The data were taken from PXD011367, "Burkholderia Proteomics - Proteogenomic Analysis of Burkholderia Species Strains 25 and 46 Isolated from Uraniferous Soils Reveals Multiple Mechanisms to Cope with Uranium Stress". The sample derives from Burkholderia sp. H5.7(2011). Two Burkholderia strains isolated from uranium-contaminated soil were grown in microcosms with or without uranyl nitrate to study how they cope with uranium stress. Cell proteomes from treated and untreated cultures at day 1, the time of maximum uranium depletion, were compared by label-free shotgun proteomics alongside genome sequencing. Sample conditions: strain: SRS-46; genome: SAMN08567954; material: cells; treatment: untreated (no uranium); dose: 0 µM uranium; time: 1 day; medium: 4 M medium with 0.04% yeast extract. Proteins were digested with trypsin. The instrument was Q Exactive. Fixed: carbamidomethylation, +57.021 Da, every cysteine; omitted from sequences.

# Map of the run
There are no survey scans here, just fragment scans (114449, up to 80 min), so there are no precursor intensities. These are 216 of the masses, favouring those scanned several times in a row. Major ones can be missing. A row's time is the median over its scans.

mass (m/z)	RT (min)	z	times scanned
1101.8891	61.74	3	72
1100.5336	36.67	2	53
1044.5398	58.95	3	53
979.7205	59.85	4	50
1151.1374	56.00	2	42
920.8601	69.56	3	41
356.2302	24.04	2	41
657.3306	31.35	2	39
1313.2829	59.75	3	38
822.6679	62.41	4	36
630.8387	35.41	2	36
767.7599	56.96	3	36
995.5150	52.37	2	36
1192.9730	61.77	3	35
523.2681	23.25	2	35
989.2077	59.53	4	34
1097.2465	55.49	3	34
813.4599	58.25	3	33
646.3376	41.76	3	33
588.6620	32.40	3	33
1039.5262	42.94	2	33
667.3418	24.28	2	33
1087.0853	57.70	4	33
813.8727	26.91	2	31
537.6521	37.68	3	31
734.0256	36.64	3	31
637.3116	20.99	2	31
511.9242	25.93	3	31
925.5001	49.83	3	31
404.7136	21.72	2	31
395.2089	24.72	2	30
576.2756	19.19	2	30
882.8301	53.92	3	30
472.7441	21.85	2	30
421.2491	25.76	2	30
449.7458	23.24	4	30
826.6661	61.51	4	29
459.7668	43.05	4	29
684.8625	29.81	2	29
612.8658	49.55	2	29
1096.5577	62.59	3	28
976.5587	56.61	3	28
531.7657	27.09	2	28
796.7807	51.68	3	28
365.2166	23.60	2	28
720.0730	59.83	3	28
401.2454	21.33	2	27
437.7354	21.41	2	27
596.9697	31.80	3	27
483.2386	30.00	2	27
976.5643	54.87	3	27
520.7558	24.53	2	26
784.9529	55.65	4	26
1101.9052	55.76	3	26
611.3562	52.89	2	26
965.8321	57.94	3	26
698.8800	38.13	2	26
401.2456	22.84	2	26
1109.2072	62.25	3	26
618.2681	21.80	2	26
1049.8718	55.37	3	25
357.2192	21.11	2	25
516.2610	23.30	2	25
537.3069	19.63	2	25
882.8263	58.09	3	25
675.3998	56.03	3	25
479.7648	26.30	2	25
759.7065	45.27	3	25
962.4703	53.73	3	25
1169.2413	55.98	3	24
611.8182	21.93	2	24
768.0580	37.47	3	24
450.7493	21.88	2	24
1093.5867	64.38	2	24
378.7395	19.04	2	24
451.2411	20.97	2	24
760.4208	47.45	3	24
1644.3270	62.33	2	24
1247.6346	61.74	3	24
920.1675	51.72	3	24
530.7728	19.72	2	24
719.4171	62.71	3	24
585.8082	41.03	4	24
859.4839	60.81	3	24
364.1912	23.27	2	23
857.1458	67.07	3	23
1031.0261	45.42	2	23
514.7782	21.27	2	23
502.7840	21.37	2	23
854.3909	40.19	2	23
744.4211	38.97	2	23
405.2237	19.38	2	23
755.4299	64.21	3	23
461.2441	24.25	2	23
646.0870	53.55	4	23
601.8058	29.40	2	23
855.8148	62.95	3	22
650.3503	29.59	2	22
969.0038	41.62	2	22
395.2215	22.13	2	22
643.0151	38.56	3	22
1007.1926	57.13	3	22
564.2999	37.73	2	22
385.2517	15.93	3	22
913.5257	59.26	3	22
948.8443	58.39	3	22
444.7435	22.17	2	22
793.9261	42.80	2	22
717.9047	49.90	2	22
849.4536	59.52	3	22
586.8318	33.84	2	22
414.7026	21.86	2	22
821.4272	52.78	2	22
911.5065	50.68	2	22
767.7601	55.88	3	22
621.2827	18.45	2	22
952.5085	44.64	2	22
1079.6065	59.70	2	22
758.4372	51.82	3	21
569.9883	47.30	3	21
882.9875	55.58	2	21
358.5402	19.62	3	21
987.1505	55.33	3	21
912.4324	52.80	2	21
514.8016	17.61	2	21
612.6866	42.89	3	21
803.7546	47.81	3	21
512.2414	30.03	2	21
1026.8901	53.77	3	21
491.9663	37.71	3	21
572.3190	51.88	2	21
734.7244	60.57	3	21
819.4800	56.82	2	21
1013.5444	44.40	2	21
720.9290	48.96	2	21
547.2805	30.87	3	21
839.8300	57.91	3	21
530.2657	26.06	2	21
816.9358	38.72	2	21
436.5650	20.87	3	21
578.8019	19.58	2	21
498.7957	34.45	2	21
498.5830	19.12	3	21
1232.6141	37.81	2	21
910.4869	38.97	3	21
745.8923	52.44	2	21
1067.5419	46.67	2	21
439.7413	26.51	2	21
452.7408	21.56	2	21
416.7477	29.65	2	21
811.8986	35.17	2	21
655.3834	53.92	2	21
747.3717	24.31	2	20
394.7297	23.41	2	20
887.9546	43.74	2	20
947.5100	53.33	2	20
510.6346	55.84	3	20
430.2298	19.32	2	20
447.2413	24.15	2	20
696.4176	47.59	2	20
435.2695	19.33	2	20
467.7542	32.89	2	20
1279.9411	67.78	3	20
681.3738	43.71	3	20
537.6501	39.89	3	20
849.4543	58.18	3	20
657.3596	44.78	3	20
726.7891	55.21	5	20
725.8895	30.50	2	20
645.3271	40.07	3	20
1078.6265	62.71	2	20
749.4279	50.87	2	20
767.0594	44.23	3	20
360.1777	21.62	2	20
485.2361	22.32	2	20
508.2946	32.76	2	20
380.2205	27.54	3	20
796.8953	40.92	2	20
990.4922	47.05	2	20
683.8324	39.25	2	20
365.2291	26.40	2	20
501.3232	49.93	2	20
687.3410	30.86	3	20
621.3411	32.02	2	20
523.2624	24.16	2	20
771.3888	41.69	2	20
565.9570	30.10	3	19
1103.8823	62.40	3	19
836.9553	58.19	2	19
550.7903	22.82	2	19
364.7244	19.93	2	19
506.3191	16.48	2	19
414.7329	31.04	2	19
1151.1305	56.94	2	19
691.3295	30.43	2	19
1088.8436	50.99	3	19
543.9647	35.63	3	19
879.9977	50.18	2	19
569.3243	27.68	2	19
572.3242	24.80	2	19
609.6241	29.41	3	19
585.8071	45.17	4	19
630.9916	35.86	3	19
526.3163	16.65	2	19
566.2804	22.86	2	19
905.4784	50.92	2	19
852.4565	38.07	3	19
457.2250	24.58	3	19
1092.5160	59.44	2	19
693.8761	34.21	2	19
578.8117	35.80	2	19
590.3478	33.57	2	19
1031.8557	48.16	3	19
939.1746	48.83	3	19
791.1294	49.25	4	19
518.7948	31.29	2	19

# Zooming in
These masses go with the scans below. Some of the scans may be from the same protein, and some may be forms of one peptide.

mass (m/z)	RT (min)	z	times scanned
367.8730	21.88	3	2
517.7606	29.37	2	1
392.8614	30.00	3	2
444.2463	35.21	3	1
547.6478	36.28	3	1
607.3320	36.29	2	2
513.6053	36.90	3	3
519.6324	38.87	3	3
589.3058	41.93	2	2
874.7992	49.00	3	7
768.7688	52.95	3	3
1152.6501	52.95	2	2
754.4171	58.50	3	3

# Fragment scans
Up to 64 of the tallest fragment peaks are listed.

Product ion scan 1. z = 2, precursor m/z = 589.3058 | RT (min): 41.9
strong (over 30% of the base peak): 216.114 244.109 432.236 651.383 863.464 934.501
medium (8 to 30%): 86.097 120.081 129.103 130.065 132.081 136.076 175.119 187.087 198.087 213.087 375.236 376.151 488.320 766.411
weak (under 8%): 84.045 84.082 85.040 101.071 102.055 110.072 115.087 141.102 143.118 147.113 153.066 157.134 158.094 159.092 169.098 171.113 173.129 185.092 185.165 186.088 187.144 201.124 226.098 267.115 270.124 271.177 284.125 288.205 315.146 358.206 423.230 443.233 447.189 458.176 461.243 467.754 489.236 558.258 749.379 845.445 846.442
Candidates:
* GWAPDYISIR (likely, 65%)
* GWAPDYLSIR (unlikely, 30%)
Source protein: Pantothenate synthetase (panC, A0A102JSN2, Burkholderia ubonensis)
Fragment matches for the first candidate: 86.097 imm L/I, 136.076 imm Y, 141.102 int AP-28, 158.094 y1-17, 159.092 imm W, 169.098 int AP, 173.129 int IS-28, 175.119 y1, 185.092 int PD-28, 201.124 int IS, 213.087 int PD, 216.114 a2, 226.098 b2-18, 244.109 b2, 271.177 y2-17, 284.125 int APD, 288.205 y2, 315.146 b3, 358.206 y3-17, 375.236 y3, 376.151 int PDY, 423.230 y7-18^2, 432.236 y7^2, 447.189 int APDY, 467.754 y8^2, 488.320 y4, 489.236 int PDYI, 651.383 y5, 749.379 y6-17, 766.411 y6, 845.445 y7-18, 846.442 y7-17, 863.464 y7, 934.501 y8

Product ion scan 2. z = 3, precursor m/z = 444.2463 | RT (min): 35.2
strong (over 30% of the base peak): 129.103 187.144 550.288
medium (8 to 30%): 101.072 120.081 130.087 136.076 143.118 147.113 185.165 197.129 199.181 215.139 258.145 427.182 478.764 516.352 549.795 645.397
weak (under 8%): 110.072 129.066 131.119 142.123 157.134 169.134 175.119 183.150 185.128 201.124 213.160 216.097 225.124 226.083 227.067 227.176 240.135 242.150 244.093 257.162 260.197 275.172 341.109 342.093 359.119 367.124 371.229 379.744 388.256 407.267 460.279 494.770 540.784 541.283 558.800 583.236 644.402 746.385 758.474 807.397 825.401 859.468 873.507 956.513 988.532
Candidates:
* TLQDDIEKLQK (confident, 99%)
Source protein: Pantothenate synthetase (panC, A0A102JSN2, Burkholderia ubonensis)
Fragment matches: 101.072 imm Q, 129.103 y1-18, 130.087 y1-17, 147.113 y1, 187.144 a2, 197.129 b2-18, 215.139 b2, 216.097 int QD-28, 242.150 int LQ, 244.093 int QD, 257.162 y2-18, 258.145 y2-17, 275.172 y2, 359.119 int QDD, 371.229 y3-17, 379.744 y6^2, 388.256 y3, 494.770 y8^2, 516.352 y4, 549.795 y9-18^2, 550.288 y9-17^2, 558.800 y9^2, 645.397 y5, 758.474 y6, 873.507 y7, 988.532 y8

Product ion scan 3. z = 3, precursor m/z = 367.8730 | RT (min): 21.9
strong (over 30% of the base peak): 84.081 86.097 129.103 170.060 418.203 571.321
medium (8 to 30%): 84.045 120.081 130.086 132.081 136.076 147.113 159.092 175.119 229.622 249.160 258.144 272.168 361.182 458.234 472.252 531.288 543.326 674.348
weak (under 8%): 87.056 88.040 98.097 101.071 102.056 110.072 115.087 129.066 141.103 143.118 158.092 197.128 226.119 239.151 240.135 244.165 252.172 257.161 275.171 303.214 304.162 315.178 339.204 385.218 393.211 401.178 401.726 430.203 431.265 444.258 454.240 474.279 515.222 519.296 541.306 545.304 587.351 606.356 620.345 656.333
Candidates:
* VRESVLGGER (confident, 99%)
Source protein: Pantothenate synthetase (panC, A0A102JSN2, Burkholderia ubonensis)
Fragment matches: 84.045 imm E-18, 86.097 imm L/I, 102.056 imm E, 120.081 b2-17^2, 158.092 y1-17, 175.119 y1, 239.151 b2-17, 304.162 y2, 361.182 y3, 385.218 b3, 401.178 y4-17, 418.203 y4, 444.258 a4, 454.240 b4-18, 472.252 b4, 531.288 y5, 543.326 a5, 571.321 b5

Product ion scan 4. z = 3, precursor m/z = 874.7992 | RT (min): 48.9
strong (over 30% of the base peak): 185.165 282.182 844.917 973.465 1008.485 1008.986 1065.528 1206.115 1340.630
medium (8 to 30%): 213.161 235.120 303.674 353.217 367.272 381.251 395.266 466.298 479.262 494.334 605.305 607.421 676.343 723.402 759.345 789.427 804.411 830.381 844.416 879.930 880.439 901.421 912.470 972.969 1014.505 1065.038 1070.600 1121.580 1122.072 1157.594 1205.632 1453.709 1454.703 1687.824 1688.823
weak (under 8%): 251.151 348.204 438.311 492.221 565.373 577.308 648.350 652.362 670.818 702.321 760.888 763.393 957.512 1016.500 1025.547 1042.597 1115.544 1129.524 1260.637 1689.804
Candidates:
* VLPALLAGEAPHLPNDLSAGSYFGGR (probable, 90%)
Source protein: Formyltransferase (WI38_02540, A0A102L0K5, Burkholderia ubonensis)
Fragment matches: 185.165 a2, 213.161 b2, 282.182 int LPA, 348.204 int PHL, 381.251 b4, 395.266 int LPAL, 494.334 b5, 607.421 b6, 670.818 y13^2, 844.416 y16^2, 844.917 y16^2+i, 879.930 y17^2, 880.439 y17^2+i, 901.421 y9, 972.969 y19^2, 973.465 y19^2+i, 1008.485 y20^2, 1008.986 y20^2+i, 1014.505 y10, 1065.038 y21^2, 1121.580 y22^2, 1122.072 y22^2+i, 1129.524 y11, 1340.630 y13, 1453.709 y14, 1454.703 y14+i, 1687.824 y16, 1688.823 y16+i

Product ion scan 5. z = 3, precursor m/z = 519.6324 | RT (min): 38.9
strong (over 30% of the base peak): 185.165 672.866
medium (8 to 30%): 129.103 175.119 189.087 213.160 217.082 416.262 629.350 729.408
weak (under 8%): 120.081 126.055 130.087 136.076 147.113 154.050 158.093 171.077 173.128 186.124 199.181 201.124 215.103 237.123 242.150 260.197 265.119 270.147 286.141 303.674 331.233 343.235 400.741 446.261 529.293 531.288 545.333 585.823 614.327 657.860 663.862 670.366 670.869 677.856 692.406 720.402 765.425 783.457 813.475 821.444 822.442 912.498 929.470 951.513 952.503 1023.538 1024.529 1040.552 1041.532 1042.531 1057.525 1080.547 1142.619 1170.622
Candidates:
* VISSIQELRDQLR (confident, 99%)
Source protein: Pantothenate synthetase (panC, A0A102JSN2, Burkholderia ubonensis)
Fragment matches: 158.093 y1-17, 173.128 int IS-28, 175.119 y1, 185.165 a2, 201.124 int IS, 213.160 b2, 242.150 int IQ, 400.741 y6^2, 416.262 y3, 529.293 y8^2, 531.288 y4, 629.350 y10^2, 663.862 y11-18^2, 670.366 y5-17, 672.866 y11^2, 720.402 y12-18^2, 729.408 y12^2, 912.498 y7-17, 1040.552 y8-17

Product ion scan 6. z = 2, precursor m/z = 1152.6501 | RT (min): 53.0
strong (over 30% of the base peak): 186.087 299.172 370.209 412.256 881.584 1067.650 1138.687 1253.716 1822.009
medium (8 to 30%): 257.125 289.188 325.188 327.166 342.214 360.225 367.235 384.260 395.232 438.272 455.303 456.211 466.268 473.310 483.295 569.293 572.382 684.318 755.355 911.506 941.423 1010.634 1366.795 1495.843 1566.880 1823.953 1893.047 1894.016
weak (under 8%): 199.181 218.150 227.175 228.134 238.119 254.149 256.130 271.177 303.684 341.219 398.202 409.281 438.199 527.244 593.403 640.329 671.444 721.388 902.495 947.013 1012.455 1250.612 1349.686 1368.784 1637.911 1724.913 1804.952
Candidates:
* ANLIAPSAAELDAGEPLVVLAAAK (confident, 99%)
Source protein: Pantothenate synthetase (panC, A0A102JSN2, Burkholderia ubonensis)
Fragment matches: 186.087 b2, 199.181 int LI-28, 218.150 y2, 227.175 int LI, 228.134 int NL, 238.119 int APS-18, 256.130 int APS, 271.177 a3, 289.188 y3, 299.172 b3, 327.166 int APSA, 341.219 int NLI, 342.214 y4-18, 360.225 y4, 384.260 a4, 395.232 b4-17, 409.281 int PLVV, 412.256 b4, 455.303 a5, 456.211 int PSAAE, 466.268 b5-17, 473.310 y5, 483.295 b5, 569.293 int PSAAEL, 572.382 y6, 593.403 int PLVVLA, 671.444 y7, 721.388 b8-17, 881.584 y9, 902.495 y19-18^2, 911.506 y19^2, 947.013 y20^2, 1010.634 y10, 1067.650 y11, 1138.687 y12, 1253.716 y13, 1366.795 y14, 1495.843 y15, 1566.880 y16, 1637.911 y17, 1804.952 y19-17, 1822.009 y19, 1893.047 y20

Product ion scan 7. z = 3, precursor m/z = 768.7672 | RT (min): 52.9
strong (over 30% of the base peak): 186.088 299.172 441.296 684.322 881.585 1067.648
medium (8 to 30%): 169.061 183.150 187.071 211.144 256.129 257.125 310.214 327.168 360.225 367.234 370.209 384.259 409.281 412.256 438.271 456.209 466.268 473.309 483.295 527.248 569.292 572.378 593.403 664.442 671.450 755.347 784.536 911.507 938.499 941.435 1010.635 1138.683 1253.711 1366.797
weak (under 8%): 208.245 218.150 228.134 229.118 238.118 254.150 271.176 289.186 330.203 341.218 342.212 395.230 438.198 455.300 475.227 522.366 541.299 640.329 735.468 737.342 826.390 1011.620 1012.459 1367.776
Same neutral mass as scan 6, in a different charge state and at about the same time. Shared peaks include that scan's y7, y9, y10, y11, y12, y13, y14 and y19^2.
Candidates:
* ANLIAPSAAELDAGEPLVVLAAAK (confident, 99%)
Source protein: Pantothenate synthetase (panC, A0A102JSN2, Burkholderia ubonensis)
Fragment matches: 169.061 b2-17, 183.150 int PL-28, 186.088 b2, 187.071 int DA, 211.144 int PL, 218.150 y2, 228.134 int NL, 229.118 int LD, 238.118 int APS-18, 256.129 int APS, 271.176 a3, 289.186 y3, 299.172 b3, 310.214 int PLV, 327.168 int APSA, 341.218 int NLI, 342.212 y4-18, 360.225 y4, 384.259 y8-17^2, 395.230 b4-17, 409.281 int PLVV, 412.256 b4, 441.296 y9^2, 455.300 a5, 456.209 int PSAAE, 466.268 b5-17, 473.309 y5, 483.295 b5, 522.366 int PLVVL, 569.292 int PSAAEL, 572.378 y6, 593.403 int PLVVLA, 671.450 y7, 784.536 y8, 881.585 y9, 911.507 y19^2, 938.499 b10, 1010.635 y10, 1067.648 y11, 1138.683 y12, 1253.711 y13, 1366.797 y14

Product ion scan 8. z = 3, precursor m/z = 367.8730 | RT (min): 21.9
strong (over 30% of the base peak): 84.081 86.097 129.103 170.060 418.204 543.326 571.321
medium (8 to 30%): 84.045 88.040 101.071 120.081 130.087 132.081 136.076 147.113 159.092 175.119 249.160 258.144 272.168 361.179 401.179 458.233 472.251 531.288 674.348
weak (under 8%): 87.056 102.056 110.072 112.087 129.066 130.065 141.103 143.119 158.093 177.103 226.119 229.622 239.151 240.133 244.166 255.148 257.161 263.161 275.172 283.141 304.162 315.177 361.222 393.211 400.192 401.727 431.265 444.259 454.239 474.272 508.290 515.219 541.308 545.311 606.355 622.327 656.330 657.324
Same precursor as scan 3 and at about the same time. Recurring here: that scan's b4, b5, y1, y2, y3, y4 and y5.
Candidates:
* VRESVLGGER (confident, 99%)
Source protein: Pantothenate synthetase (panC, A0A102JSN2, Burkholderia ubonensis)
Fragment matches: 84.045 imm E-18, 86.097 imm L/I, 102.056 imm E, 112.087 imm R-17, 158.093 y1-17, 175.119 y1, 239.151 b2-17, 304.162 y2, 361.179 y3, 400.192 y4-18, 401.179 y4-17, 418.204 y4, 444.259 a4, 454.239 b4-18, 472.251 b4, 531.288 y5, 543.326 a5, 571.321 b5

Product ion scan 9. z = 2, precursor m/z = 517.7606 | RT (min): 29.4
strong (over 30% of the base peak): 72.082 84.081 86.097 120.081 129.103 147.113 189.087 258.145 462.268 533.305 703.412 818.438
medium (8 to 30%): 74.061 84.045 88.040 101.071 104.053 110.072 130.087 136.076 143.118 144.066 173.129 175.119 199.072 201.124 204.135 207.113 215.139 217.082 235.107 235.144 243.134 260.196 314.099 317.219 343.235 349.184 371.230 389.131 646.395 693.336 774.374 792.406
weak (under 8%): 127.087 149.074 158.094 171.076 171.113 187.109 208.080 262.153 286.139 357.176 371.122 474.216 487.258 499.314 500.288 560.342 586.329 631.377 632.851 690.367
Candidates:
* DTDGLALSSR (confident, 99%)
Source protein: Pantothenate synthetase (panC, A0A102JSN2, Burkholderia ubonensis)
Fragment matches: 74.061 imm T, 86.097 imm L/I, 88.040 a1, 143.118 int GL-28, 158.094 y1-17, 171.113 int GL, 173.129 int LS-28, 175.119 y1, 189.087 a2, 199.072 b2-18, 201.124 int LS, 217.082 b2, 262.153 y2, 286.139 int DGL, 314.099 b3-18, 349.184 y3, 357.176 int DGLA, 371.122 b4-18, 389.131 b4, 462.268 y4, 533.305 y5, 646.395 y6, 703.412 y7, 818.438 y8

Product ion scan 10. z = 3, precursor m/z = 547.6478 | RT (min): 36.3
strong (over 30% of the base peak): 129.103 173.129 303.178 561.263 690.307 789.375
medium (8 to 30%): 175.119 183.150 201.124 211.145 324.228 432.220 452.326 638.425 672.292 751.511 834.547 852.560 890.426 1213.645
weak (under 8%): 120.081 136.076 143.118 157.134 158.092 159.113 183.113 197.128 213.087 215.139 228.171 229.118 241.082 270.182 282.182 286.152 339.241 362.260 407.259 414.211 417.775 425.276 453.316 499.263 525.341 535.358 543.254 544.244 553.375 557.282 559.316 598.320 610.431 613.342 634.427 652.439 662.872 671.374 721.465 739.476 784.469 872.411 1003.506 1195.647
Candidates:
* ISVKPLLTVEEEQR (confident, 99%)
Source protein: RNA polymerase sigma factor RpoS (rpoS, A0AA88Z3R8, Burkholderia cepacia)
Fragment matches: 158.092 y1-17, 173.129 a2, 175.119 y1, 183.113 b2-18, 183.150 int PL-28, 197.128 int LT-18, 201.124 b2, 211.145 int PL, 215.139 int LT, 228.171 int VK, 229.118 int VE, 282.182 b3-18, 286.152 y2-17, 303.178 y2, 324.228 int PLL, 339.241 int KPL, 414.211 y3-18, 417.775 b8-18^2, 425.276 int PLLT, 432.220 y3, 452.326 int KPLL, 525.341 b5, 543.254 y4-18, 561.263 y4, 598.320 y10-18^2, 610.431 a6, 638.425 b6, 671.374 y11^2, 672.292 y5-18, 690.307 y5, 751.511 b7, 789.375 y6, 834.547 b8-18, 852.560 b8, 872.411 y7-18, 890.426 y7, 1003.506 y8, 1213.645 y10

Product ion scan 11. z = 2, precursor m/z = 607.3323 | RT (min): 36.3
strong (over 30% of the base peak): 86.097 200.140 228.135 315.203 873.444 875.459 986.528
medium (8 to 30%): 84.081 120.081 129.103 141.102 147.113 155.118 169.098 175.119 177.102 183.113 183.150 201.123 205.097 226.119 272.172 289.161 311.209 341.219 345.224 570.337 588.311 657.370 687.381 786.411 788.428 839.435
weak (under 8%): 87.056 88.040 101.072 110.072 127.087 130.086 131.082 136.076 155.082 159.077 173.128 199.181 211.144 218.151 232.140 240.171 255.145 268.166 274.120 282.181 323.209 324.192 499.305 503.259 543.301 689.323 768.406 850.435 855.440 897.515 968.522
Candidates:
* NLLSESANLPR (confident, 99%)
Source protein: Lipopolysaccharide assembly protein B (lapB, A0ABM6NUG1, Burkholderia cepacia)
Fragment matches: 86.097 imm L/I, 87.056 a1, 131.082 int SA-28, 159.077 int SA, 173.128 int LS-28, 175.119 y1, 183.113 int LS-18, 183.150 int LP-28, 200.140 a2, 201.123 int LS, 211.144 int LP, 228.135 b2, 255.145 y2-17, 272.172 y2, 323.209 b3-18, 324.192 b3-17, 341.219 b3, 499.305 y4, 570.337 y5, 657.370 y6, 768.406 y7-18, 786.411 y7, 855.440 y8-18, 873.444 y8, 968.522 y9-18, 986.528 y9

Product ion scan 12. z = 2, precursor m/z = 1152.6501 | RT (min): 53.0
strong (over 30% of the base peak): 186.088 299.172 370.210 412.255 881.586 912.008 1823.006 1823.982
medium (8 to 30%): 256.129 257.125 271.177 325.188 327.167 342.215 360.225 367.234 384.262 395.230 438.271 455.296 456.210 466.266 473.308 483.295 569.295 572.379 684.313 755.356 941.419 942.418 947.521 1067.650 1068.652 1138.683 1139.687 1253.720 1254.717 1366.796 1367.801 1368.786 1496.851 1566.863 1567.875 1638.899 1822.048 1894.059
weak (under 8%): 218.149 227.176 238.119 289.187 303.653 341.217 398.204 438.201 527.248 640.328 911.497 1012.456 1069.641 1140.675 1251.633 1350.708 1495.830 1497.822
The same precursor as scan 6 and at about the same time. Recurring here: scan 6's y9, y11, y12, y13, y14, y15, y16 and y19^2.
Candidates:
* ANLIAPSAAELDAGEPLVVLAAAK (confident, 99%)
Source protein: Pantothenate synthetase (panC, A0A102JSN2, Burkholderia ubonensis)
Fragment matches: 186.088 b2, 218.149 y2, 238.119 int APS-18, 256.129 int APS, 271.177 a3, 289.187 y3, 299.172 b3, 327.167 int APSA, 341.217 int NLI, 342.215 y4-18, 360.225 y4, 384.262 a4, 395.230 b4-17, 412.255 b4, 455.296 a5, 456.210 int PSAAE, 466.266 b5-17, 473.308 y5, 483.295 b5, 569.295 int PSAAEL, 572.379 y6, 881.586 y9, 911.497 y19^2, 1067.650 y11, 1068.652 y11+i, 1138.683 y12, 1139.687 y12+i, 1253.720 y13, 1254.717 y13+i, 1366.796 y14, 1495.830 y15, 1566.863 y16

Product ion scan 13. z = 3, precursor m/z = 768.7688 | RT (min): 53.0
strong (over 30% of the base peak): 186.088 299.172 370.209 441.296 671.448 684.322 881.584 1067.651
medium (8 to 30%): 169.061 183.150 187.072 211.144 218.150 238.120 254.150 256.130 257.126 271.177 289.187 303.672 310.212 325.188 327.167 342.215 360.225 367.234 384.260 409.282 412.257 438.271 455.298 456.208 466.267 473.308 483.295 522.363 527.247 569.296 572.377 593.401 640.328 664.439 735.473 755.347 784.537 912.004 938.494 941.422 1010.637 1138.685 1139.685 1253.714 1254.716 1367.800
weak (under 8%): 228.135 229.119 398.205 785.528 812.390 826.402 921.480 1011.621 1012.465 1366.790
The same neutral mass as scan 6, in a different charge state and at about the same time. Recurring here: scan 6's y5, y6, y7, y9, y11, y12, y13 and y14.
Candidates:
* ANLIAPSAAELDAGEPLVVLAAAK (confident, 99%)
Source protein: Pantothenate synthetase (panC, A0A102JSN2, Burkholderia ubonensis)
Fragment matches: 169.061 b2-17, 183.150 int PL-28, 186.088 b2, 187.072 int DA, 211.144 int PL, 218.150 y2, 228.135 int NL, 229.119 int LD, 238.120 int APS-18, 256.130 int APS, 271.177 a3, 289.187 y3, 299.172 b3, 310.212 int PLV, 327.167 int APSA, 342.215 y4-18, 360.225 y4, 384.260 y8-17^2, 409.282 int PLVV, 412.257 b4, 441.296 y9^2, 455.298 a5, 456.208 int PSAAE, 466.267 b5-17, 473.308 y5, 483.295 b5, 522.363 int PLVVL, 569.296 int PSAAEL, 572.377 y6, 593.401 int PLVVLA, 671.448 y7, 784.537 y8, 881.584 y9, 938.494 b10, 1067.651 y11, 1138.685 y12, 1139.685 y12+i, 1253.714 y13, 1254.716 y13+i, 1366.790 y14, 1367.800 y14+i

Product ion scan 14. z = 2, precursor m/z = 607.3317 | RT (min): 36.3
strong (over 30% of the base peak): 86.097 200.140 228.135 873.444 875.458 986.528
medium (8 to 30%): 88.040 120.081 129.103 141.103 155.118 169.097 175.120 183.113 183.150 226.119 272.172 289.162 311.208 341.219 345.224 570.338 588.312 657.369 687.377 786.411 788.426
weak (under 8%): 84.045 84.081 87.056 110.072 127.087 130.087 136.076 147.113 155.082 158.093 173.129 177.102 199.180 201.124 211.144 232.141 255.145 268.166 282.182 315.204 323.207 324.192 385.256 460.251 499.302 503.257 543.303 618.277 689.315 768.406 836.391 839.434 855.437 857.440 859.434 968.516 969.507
Same precursor as scan 11 and at about the same time. Shared peaks include scan 11's y1, y2, y4, y5, y6, y7, y8 and y9.
Candidates:
* NLLSESANLPR (confident, 99%)
Source protein: Lipopolysaccharide assembly protein B (lapB, A0ABM6NUG1, Burkholderia cepacia)
Fragment matches: 84.045 imm E-18, 86.097 imm L/I, 87.056 a1, 158.093 y1-17, 173.129 int LS-28, 175.120 y1, 183.113 int LS-18, 183.150 int LP-28, 200.140 a2, 201.124 int LS, 211.144 int LP, 228.135 b2, 255.145 y2-17, 272.172 y2, 323.207 b3-18, 324.192 b3-17, 341.219 b3, 385.256 y3, 499.302 y4, 570.338 y5, 657.369 y6, 768.406 y7-18, 786.411 y7, 855.437 y8-18, 873.444 y8, 968.516 y9-18, 969.507 y9-17, 986.528 y9

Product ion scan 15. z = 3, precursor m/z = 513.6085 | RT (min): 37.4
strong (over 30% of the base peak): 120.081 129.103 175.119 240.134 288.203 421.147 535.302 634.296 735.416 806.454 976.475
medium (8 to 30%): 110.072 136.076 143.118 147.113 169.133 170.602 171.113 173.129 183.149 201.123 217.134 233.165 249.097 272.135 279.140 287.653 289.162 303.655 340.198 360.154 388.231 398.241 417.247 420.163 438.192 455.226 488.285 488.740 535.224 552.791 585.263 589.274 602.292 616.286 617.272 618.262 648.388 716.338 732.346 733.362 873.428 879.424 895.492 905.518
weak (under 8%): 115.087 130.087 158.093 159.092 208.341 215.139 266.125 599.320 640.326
Candidates:
* QHGDPVVASIFVNR (confident, 99%)
Source protein: Pantothenate synthetase (panC, A0A102JSN2, Burkholderia ubonensis)
Fragment matches: 110.072 imm H, 120.081 imm F, 143.118 int VA-28, 158.093 y1-17, 171.113 int VA, 173.129 int SI-28, 175.119 y1, 201.123 int SI, 249.097 b2-17, 266.125 b2, 272.135 y2-17, 289.162 y2, 388.231 y3, 420.163 b4-18, 421.147 b4-17, 535.224 b5, 535.302 y4, 616.286 b6-18, 617.272 b6-17, 634.296 b6, 648.388 y5, 716.338 b7-17, 733.362 b7, 735.416 y6, 806.454 y7, 873.428 b9-18, 905.518 y8

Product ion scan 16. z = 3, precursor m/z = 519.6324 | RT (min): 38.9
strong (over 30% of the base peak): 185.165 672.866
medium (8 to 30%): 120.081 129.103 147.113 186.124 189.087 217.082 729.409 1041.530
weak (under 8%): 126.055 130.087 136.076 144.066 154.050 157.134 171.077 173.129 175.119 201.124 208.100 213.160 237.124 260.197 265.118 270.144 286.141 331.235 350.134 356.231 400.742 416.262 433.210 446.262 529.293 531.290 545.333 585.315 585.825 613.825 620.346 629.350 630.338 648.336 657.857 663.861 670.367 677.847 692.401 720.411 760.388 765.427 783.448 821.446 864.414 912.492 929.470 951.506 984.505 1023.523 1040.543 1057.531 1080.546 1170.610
The same precursor as scan 5 and at about the same time. Shared peaks include that scan's y1, y3, y4, y6^2, y8^2, y10^2, y11^2 and y12^2.
Candidates:
* VISSIQELRDQLR (confident, 99%)
Source protein: Pantothenate synthetase (panC, A0A102JSN2, Burkholderia ubonensis)
Fragment matches: 173.129 int IS-28, 175.119 y1, 185.165 a2, 201.124 int IS, 213.160 b2, 400.742 y6^2, 416.262 y3, 529.293 y8^2, 531.290 y4, 620.346 y10-18^2, 629.350 y10^2, 663.861 y11-18^2, 670.367 y5-17, 672.866 y11^2, 729.409 y12^2, 783.448 y6-17, 912.492 y7-17, 1040.543 y8-17

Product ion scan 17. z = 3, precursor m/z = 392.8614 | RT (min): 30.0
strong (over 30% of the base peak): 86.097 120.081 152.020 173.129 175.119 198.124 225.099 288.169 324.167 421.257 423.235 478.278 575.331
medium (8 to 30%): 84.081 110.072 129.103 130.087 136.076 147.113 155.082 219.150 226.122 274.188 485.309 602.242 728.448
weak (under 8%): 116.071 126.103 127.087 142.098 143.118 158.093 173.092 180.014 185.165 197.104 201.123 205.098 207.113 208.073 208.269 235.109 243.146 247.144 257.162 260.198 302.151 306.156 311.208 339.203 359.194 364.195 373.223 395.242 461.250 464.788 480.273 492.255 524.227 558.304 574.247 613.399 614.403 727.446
Candidates: no peptide assigned

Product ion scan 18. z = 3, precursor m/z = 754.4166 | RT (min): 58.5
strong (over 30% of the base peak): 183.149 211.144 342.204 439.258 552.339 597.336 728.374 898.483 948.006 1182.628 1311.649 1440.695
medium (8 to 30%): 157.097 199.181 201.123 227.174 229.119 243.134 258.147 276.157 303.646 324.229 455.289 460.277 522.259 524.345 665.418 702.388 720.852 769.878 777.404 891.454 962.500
Candidates:
* GVPLLDLIEEGNLGLMHAIEK (confident, 99%)
Source protein: RNA polymerase sigma factor RpoS (rpoS, A0AA88Z3R8, Burkholderia cepacia)
Fragment matches: 157.097 b2, 183.149 int PL-28, 199.181 int LL-28, 201.123 int LD-28, 211.144 int PL, 227.174 int LL, 229.119 int LD, 243.134 int IE, 258.147 y2-18, 276.157 y2, 324.229 int PLL, 342.204 int LLD, 439.258 int PLLD, 455.289 int LLDL, 460.277 y4, 552.339 int PLLDL, 597.336 y5, 720.852 y13^2, 728.374 y6, 777.404 y14^2, 891.454 y16^2, 898.483 y8, 948.006 y17^2, 1182.628 y11, 1311.649 y12, 1440.695 y13

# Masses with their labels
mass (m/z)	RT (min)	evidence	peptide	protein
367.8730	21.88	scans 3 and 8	VRESVLGGER	panC
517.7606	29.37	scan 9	DTDGLALSSR	panC
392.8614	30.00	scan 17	unassigned	-
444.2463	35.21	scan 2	TLQDDIEKLQK	panC
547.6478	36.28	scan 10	ISVKPLLTVEEEQR	rpoS
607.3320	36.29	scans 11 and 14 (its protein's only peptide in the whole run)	NLLSESANLPR	lapB (rests on one peptide)
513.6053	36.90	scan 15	QHGDPVVASIFVNR	panC
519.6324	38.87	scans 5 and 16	VISSIQELRDQLR	panC
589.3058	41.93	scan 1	GWAPDYISIR (I or L uncertain)	panC
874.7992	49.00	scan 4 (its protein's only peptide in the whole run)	VLPALLAGEAPHLPNDLSAGSYFGGR	Formyltransferase (A0A102L0K5) (rests on one peptide)
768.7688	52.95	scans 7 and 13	ANLIAPSAAELDAGEPLVVLAAAK	panC
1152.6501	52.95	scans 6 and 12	ANLIAPSAAELDAGEPLVVLAAAK	panC
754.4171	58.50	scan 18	GVPLLDLIEEGNLGLMHAIEK	rpoS

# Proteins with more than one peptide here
- Scans 1, 2, 3, 5, 6, 7, 8, 9, 12, 13, 15 and 16: 7 peptides of Pantothenate synthetase (panC, A0A102JSN2, Burkholderia ubonensis). These scans cover residues 3-15, 42-55, 70-80, 175-184, 206-215, 232-241 and 244-267 of its 279 residues.
- Scans 10 and 18: 2 peptides of RNA polymerase sigma factor RpoS (rpoS, A0AA88Z3R8, Burkholderia cepacia). These scans cover residues 91-104 and 139-159 of its 362 residues.